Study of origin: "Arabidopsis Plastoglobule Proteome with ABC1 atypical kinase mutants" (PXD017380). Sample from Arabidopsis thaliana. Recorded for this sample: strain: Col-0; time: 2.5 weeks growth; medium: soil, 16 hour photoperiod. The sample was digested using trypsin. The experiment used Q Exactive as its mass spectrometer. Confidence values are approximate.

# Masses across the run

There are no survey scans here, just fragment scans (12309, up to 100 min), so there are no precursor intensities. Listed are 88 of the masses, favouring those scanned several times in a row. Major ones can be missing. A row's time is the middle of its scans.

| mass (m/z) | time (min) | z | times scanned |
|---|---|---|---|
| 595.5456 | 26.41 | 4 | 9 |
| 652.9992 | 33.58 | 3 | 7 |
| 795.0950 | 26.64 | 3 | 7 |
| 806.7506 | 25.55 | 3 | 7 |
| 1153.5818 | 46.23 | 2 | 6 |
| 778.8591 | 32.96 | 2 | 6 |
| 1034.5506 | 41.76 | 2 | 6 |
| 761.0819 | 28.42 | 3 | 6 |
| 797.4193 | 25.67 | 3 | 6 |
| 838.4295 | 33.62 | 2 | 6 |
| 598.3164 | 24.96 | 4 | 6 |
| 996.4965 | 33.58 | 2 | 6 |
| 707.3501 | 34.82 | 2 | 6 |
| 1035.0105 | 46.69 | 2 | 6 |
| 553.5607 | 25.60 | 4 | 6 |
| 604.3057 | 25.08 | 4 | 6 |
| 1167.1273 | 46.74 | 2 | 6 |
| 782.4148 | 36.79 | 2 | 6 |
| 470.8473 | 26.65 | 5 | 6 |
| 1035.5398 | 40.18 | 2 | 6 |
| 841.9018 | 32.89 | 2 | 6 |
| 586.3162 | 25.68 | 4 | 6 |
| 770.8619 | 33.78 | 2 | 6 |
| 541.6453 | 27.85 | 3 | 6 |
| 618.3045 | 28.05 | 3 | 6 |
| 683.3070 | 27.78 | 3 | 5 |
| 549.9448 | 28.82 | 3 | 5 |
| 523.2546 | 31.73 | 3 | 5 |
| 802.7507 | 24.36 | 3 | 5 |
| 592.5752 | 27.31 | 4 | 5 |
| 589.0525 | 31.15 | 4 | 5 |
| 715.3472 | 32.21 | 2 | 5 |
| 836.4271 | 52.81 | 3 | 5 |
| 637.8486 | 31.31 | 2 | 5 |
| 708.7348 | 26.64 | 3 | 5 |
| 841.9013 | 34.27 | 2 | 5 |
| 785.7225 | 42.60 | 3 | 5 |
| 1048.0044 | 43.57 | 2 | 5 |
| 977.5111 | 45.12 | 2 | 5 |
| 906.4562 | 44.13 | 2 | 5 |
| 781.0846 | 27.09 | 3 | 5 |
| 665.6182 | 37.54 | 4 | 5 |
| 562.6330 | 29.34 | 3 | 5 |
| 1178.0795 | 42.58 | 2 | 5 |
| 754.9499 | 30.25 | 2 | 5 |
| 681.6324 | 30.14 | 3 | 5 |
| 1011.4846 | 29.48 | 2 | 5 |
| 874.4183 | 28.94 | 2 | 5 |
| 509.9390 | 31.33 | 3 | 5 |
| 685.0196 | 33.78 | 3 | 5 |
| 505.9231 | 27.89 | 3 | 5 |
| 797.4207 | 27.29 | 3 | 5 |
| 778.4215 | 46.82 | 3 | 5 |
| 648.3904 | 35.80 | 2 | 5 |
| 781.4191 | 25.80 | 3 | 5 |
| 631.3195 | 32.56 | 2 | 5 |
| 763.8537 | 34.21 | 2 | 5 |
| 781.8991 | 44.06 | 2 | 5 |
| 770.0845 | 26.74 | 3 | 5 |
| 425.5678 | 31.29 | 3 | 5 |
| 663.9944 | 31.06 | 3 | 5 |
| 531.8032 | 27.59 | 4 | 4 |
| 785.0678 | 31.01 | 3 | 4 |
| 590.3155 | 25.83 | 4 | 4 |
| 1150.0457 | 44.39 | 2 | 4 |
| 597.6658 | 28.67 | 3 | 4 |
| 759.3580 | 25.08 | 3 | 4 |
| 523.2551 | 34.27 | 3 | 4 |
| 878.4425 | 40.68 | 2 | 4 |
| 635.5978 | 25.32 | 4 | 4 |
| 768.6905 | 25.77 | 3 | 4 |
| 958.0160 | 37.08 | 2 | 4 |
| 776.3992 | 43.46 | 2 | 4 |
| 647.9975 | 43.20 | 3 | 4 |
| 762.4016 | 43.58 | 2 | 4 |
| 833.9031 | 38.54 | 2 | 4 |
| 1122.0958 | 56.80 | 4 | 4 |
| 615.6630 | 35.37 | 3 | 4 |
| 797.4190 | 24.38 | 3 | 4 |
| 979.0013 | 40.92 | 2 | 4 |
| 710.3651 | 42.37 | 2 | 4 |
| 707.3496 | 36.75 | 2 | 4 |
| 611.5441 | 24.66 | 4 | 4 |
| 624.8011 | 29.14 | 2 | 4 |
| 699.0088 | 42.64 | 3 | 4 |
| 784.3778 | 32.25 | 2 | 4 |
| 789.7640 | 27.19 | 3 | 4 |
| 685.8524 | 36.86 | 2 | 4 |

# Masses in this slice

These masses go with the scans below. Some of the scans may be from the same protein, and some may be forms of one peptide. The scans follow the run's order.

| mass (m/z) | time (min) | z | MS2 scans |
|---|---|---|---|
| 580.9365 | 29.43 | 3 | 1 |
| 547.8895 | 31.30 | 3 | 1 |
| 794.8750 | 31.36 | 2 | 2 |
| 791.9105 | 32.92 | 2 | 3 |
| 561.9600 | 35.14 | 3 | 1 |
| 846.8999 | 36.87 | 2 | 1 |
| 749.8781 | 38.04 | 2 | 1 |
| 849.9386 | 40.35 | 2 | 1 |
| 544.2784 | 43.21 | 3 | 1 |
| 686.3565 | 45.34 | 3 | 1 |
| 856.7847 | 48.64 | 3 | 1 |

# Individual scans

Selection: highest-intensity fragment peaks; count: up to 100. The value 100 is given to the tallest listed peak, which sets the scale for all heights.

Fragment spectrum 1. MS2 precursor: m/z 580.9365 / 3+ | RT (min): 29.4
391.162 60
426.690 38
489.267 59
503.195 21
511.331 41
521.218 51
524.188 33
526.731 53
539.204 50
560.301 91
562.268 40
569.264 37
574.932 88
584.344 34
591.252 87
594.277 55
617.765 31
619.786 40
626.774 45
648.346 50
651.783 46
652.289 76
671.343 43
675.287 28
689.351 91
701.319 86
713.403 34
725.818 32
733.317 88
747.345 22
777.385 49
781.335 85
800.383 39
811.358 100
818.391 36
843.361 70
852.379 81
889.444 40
Suggested sequence: KLQEEEAAEEAAEAAK and an aluminium ion in place of three protons (+23.958 Da), position not fixed by the fragments
Conf.: possible, 40%
Source protein: Large ribosomal subunit protein uL29c (RPL29, Q9FJP3), if the peptide is right
Marked peaks: b6++ at 391.162, b7++ at 426.690, y5 at 489.267, b9++ at 526.731, y6 at 560.301, p-H2O+++ at 574.932, b10++ at 591.252, b11-H2O++ at 617.765, b11++ at 626.774, b5 at 652.289, y7-H2O at 671.343, y7 at 689.351, b6 at 781.335, y8-H2O at 800.383, y8 at 818.391, b7 at 852.379, y9 at 889.444

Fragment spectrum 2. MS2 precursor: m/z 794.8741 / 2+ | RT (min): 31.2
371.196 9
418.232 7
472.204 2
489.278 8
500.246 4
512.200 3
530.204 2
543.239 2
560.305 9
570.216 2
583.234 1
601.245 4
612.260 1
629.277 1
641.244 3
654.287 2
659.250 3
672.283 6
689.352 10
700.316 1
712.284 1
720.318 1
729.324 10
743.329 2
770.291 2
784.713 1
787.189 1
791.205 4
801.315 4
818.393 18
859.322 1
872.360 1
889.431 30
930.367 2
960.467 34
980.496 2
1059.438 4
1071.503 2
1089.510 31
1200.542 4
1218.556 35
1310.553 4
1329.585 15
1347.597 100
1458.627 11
Suggested sequence: LQEEEAAEEAAEAAK
Conf.: confident, 99%
Source protein: Large ribosomal subunit protein uL29c (RPL29, Q9FJP3)
Marked peaks: b3 at 371.196, y4 at 418.232, y6 at 560.305, b5-NH3 at 612.260, b5 at 629.277, y7 at 689.352, b6 at 700.316, y14-H2O++ at 729.324, y8 at 818.393, y9 at 889.431, y10 at 960.467, y11-H2O at 1071.503, y11 at 1089.510, y12-H2O at 1200.542, y12 at 1218.556, y13-H2O at 1329.585, y13 at 1347.597, y14-NH3 at 1458.627

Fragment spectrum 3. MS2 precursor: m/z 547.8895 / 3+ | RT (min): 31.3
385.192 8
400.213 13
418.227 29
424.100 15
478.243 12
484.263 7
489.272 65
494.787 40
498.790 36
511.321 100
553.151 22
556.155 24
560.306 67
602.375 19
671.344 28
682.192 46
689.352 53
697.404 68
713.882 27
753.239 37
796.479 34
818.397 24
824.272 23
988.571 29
Relative to scan 2, the neutral mass is about 52.91 Da heavier. Shared peaks include that scan's y4, y6, y7 and y8. Moved by the same mass: scan 2's b3 to 424.100, b5 to 682.192, b6 to 753.239.
Suggested sequence: LQEEEAAEEAAEAAK plus an iron(III) ion in place of three protons (+52.911 Da), site not determined
Conf.: probable, 90%
Source protein: Large ribosomal subunit protein uL29c (RPL29, Q9FJP3)
Marked peaks: y4 at 418.227, b3 at 424.100, y5 at 489.272, b4 at 553.151, y6 at 560.306, y7-H2O at 671.344, b5 at 682.192, y7 at 689.352, b6 at 753.239, y8 at 818.397, b7 at 824.272

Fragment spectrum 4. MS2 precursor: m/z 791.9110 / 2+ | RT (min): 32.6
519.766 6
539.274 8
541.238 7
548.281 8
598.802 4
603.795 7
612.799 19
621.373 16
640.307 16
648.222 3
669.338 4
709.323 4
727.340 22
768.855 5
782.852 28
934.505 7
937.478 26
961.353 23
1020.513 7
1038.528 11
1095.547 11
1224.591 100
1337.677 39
Suggested sequence: STSQHVSPITGEILN
Conf.: confident, 99%
Source protein: Small ribosomal subunit protein bS16cy (RPS16-1, O65686)
Marked peaks: b10++ at 519.766, b11-H2O++ at 539.274, b5 at 541.238, b11++ at 548.281, b12-H2O++ at 603.795, b12++ at 612.799, b6 at 640.307, b13++ at 669.338, b7-H2O at 709.323, b7 at 727.340, b9 at 937.478, b10-H2O at 1020.513, b10 at 1038.528, b11 at 1095.547, b12 at 1224.591, b13 at 1337.677

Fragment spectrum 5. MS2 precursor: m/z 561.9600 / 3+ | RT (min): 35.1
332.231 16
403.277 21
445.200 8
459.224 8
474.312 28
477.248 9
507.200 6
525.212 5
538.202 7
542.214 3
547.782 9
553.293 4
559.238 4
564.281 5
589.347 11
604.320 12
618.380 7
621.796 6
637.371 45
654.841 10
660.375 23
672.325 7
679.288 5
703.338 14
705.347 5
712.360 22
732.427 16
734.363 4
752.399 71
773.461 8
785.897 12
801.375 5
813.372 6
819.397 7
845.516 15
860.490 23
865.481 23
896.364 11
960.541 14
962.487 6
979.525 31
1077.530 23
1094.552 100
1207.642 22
Suggested sequence: LFDTIDNLDYAAK(+57.02)K
Conf.: likely, 70%
Other contenders: LFDTIDNLDYAAKK(+57.02) (unlikely, 5%)
Source protein: Oxygen-evolving enhancer protein 3-1, chloroplastic (PSBQ1, Q9XFT3), if the peptide is right
Marked peaks for the leading candidate: y2 at 332.231, b4-H2O at 459.224, y4 at 474.312, y9++ at 547.782, y10++ at 604.320, y5 at 637.371, y11++ at 654.841, b6 at 705.347, y12++ at 712.360, y6 at 752.399, y13++ at 785.897, b7-H2O at 801.375, b7 at 819.397, y7 at 865.481, y8-NH3 at 962.487, y8 at 979.525, y9-NH3 at 1077.530, y9 at 1094.552, y10 at 1207.642

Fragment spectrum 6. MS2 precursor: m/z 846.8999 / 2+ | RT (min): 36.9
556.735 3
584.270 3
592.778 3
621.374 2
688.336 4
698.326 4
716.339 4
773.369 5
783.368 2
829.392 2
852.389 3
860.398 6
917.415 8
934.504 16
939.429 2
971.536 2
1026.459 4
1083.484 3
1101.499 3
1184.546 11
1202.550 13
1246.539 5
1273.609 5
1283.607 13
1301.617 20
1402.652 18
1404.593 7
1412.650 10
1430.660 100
Suggested sequence: GFSISSHGSGPSTVEPF
Conf.: confident, 99%
Source protein: DUF2996 family protein (AXX17_At2g03080, A0A178VV90)
Marked peaks: b13-H2O++ at 592.778, b7-H2O at 698.326, b7 at 716.339, b9 at 860.398, b10 at 917.415, b12-H2O at 1083.484, b12 at 1101.499, b13-H2O at 1184.546, b13 at 1202.550, b14-H2O at 1283.607, b14 at 1301.617, b15-H2O at 1412.650, b15 at 1430.660

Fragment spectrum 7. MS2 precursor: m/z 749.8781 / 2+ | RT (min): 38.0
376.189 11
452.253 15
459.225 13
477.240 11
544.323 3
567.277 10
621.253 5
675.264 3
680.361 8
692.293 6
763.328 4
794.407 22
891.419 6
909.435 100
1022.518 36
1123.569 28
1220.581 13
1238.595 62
Suggested sequence: LFDTIDNLDYAAK
Conf.: confident, 99%
Source protein: Oxygen-evolving enhancer protein 3-1, chloroplastic (PSBQ1, Q9XFT3)
Marked peaks: b3 at 376.189, y4 at 452.253, b4-H2O at 459.225, b4 at 477.240, y5 at 567.277, y6 at 680.361, y7 at 794.407, y8-H2O at 891.419, y8 at 909.435, y9 at 1022.518, y10 at 1123.569, y11-H2O at 1220.581, y11 at 1238.595

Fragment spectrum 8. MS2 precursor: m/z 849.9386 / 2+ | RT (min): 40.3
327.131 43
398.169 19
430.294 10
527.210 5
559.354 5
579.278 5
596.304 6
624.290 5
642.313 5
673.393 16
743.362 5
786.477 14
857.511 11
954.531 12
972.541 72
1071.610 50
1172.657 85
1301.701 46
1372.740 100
Suggested sequence: YYAETVS(+27.99)ALNEVLAK
Conf.: probable, 90%
Source protein: Oxygen-evolving enhancer protein 3-1, chloroplastic (PSBQ1, Q9XFT3)
Marked peaks: b2 at 327.131, b3 at 398.169, b4 at 527.210, y5 at 559.354, y6 at 673.393, y7 at 786.477, y8 at 857.511, y9-H2O at 954.531, y9 at 972.541, y10 at 1071.610, y11 at 1172.657, y12 at 1301.701, y13 at 1372.740

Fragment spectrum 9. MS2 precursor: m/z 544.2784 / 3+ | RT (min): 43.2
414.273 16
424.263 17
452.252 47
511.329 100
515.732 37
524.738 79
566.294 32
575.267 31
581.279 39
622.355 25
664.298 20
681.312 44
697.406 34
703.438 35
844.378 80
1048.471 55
Suggested sequence: QIEVLGFYDPLQGK and an aluminium ion in place of three protons (+23.958 Da), position not fixed by the fragments
Conf.: possible, 40%
Source protein: Small ribosomal subunit protein bS16cy (RPS16-1, O65686), if the peptide is right
Marked peaks: b4-H2O at 452.252, y9-H2O++ at 515.732, y9++ at 524.738, y10++ at 581.279, b6-H2O at 622.355, y6 at 681.312, y7 at 844.378, y9 at 1048.471

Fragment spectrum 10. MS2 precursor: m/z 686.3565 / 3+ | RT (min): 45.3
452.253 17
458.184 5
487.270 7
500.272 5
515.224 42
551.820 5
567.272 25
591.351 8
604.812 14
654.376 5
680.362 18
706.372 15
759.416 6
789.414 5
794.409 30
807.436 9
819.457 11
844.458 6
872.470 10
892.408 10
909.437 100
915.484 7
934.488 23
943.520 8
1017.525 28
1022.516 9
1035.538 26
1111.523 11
Compared with scan 7, the neutral mass is about 558.31 Da heavier. Shared peaks include that scan's y4, y5, y6, y7, y8 and y9. Moved by the same mass: that scan's b3 to 934.488 (b8 here), b4 to 1035.538 (b9 here).
Suggested sequence: DLTTKLFDTIDNLDYAAK
Conf.: probable, 90%
Source protein: Oxygen-evolving enhancer protein 3-1, chloroplastic (PSBQ1, Q9XFT3)
Marked peaks: y4 at 452.253, y5 at 567.272, b6-H2O at 654.376, y6 at 680.362, y7 at 794.409, b7 at 819.457, y8-NH3 at 892.408, y8 at 909.437, b8 at 934.488, b9-H2O at 1017.525, y9 at 1022.516, b9 at 1035.538

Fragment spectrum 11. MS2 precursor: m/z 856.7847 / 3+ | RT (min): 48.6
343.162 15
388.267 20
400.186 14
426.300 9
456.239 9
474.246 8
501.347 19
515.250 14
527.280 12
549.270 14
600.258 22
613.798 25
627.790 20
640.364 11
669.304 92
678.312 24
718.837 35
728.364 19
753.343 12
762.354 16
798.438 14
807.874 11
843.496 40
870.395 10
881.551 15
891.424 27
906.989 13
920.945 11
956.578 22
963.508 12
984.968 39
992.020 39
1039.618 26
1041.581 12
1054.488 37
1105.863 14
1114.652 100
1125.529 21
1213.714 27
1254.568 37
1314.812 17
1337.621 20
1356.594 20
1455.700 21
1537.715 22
Suggested sequence: SPSQAEKYYAETVSALNEVLAKLG
Conf.: confident, 99%
Source protein: Oxygen-evolving enhancer protein 3-1, chloroplastic (PSBQ1, Q9XFT3)
Marked peaks: internal-NEV at 343.162, b4 at 400.186, y5 at 501.347, b6 at 600.258, b11++ at 627.790, b12-H2O++ at 669.304, b12++ at 678.312, b13-H2O++ at 718.837, b7 at 728.364, b14-H2O++ at 762.354, y8 at 843.496, b8 at 891.424, y9 at 956.578, b18++ at 984.968, b9 at 1054.488, y11 at 1114.652, b10 at 1125.529, y12 at 1213.714, b11 at 1254.568, b12-H2O at 1337.621

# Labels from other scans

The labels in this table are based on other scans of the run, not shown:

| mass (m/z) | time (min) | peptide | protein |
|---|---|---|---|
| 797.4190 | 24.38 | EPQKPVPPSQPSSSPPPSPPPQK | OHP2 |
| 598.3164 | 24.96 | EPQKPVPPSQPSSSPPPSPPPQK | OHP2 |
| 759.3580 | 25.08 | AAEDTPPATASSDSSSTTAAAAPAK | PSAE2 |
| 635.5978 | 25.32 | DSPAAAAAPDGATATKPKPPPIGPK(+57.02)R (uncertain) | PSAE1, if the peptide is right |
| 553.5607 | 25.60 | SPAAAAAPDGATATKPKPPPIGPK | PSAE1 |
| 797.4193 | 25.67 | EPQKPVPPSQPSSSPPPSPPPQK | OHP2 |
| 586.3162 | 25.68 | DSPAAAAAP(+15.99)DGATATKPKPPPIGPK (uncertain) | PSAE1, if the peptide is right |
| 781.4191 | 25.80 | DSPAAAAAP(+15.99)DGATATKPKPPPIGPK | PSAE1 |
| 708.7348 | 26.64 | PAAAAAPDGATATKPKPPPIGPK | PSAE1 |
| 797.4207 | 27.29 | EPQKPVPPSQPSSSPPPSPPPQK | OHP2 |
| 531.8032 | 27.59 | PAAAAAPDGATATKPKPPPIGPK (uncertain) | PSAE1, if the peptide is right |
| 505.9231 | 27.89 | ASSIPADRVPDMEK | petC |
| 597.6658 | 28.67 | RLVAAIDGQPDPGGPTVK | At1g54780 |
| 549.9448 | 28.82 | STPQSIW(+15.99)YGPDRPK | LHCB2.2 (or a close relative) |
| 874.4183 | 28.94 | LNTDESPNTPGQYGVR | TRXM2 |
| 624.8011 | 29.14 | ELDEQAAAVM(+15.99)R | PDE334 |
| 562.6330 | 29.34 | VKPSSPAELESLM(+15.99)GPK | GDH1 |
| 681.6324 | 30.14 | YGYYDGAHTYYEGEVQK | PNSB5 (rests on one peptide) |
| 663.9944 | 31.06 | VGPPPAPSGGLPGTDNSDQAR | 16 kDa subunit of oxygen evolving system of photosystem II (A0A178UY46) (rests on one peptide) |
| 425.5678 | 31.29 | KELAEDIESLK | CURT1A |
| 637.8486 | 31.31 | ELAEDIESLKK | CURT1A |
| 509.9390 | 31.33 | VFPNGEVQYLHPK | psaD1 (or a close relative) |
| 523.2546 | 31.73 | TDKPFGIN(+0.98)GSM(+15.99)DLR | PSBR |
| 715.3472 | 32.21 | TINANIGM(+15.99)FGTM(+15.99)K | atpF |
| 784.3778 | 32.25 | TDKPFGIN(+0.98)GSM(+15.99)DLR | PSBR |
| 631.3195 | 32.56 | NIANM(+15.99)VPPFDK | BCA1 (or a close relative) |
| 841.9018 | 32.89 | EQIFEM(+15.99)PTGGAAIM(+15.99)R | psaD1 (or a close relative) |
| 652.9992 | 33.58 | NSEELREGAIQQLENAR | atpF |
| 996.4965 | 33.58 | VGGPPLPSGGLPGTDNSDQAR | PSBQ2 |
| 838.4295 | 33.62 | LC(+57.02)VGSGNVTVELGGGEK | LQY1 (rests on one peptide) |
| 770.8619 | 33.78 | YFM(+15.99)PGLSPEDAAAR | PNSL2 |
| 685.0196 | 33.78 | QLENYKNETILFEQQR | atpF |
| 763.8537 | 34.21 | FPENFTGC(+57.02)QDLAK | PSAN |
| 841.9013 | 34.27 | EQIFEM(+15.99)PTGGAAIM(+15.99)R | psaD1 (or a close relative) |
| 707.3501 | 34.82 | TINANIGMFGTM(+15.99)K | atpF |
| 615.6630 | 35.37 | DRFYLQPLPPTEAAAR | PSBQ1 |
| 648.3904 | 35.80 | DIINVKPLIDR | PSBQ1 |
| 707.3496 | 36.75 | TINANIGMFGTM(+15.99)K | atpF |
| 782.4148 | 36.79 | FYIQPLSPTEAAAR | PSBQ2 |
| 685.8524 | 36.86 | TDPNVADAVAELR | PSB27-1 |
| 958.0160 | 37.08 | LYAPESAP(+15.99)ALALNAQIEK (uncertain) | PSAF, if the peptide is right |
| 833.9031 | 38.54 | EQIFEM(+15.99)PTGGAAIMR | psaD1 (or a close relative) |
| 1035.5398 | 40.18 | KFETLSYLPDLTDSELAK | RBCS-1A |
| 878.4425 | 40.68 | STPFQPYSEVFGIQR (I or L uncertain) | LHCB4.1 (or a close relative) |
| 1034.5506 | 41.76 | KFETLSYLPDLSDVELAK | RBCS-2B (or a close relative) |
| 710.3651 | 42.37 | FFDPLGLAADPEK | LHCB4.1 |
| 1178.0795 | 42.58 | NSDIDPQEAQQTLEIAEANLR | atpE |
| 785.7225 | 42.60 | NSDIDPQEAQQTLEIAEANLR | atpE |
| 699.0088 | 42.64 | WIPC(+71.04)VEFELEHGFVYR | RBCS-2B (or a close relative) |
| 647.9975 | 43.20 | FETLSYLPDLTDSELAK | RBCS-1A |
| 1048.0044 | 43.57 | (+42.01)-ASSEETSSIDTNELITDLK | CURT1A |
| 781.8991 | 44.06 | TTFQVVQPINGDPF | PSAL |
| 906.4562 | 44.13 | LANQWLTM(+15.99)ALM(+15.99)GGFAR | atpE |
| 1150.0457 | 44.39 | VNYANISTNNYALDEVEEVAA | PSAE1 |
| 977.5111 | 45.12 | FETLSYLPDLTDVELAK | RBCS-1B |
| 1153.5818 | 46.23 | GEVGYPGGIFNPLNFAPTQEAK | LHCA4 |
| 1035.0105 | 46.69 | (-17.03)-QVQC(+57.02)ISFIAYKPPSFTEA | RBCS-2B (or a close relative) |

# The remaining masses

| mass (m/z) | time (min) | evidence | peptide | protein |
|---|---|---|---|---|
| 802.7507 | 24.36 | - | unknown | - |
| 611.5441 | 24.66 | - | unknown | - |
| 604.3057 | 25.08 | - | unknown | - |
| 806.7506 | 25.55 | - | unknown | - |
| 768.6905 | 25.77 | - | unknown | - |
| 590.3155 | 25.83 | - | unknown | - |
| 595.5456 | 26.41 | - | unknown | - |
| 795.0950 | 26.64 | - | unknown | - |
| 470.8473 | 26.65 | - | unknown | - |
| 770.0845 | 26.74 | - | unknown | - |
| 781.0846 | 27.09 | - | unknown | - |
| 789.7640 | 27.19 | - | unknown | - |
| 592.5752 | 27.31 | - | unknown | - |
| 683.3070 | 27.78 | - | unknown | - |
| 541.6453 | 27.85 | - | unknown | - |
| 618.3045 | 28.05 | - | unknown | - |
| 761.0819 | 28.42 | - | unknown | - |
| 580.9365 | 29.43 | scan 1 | KLQEEEAAEEAAEAAK with an aluminium ion in place of three protons (+23.958 Da) (unlocalised) (only a guess) | RPL29, if the peptide is right |
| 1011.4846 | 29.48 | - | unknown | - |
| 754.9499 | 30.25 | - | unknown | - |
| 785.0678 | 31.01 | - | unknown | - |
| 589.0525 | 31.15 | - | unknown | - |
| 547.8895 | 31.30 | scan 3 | LQEEEAAEEAAEAAK and an iron(III) ion in place of three protons (+52.911 Da), position not fixed by the fragments | RPL29 |
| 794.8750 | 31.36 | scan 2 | LQEEEAAEEAAEAAK | RPL29 |
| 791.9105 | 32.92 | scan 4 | STSQHVSPITGEILN | RPS16-1 |
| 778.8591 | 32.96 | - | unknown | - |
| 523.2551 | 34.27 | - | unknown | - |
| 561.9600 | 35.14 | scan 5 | LFDTIDNLDYAAK(+57.02)K (uncertain) | PSBQ1, if the peptide is right |
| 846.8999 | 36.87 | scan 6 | GFSISSHGSGPSTVEPF | DUF2996 family protein (A0A178VV90) |
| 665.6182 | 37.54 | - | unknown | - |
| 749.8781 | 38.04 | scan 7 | LFDTIDNLDYAAK | PSBQ1 |
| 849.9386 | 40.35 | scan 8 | YYAETVS(+27.99)ALNEVLAK | PSBQ1 |
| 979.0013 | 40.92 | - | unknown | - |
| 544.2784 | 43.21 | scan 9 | QIEVLGFYDPLQGK and an aluminium ion in place of three protons (+23.958 Da), position not fixed by the fragments (only a guess) | RPS16-1, if the peptide is right |
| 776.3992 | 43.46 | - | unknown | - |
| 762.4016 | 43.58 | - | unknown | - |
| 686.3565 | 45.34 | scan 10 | DLTTKLFDTIDNLDYAAK | PSBQ1 |
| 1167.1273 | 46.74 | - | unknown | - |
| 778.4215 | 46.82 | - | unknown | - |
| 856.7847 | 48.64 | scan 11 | SPSQAEKYYAETVSALNEVLAKLG | PSBQ1 |
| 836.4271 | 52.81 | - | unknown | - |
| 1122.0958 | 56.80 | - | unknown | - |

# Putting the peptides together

- Scans 7, 8, 10 and 11: 4 peptides of Oxygen-evolving enhancer protein 3-1, chloroplastic (PSBQ1, Q9XFT3). These scans cover residues 181-198 and 201-224 of its 224 residues. Scan 5 may belong here too.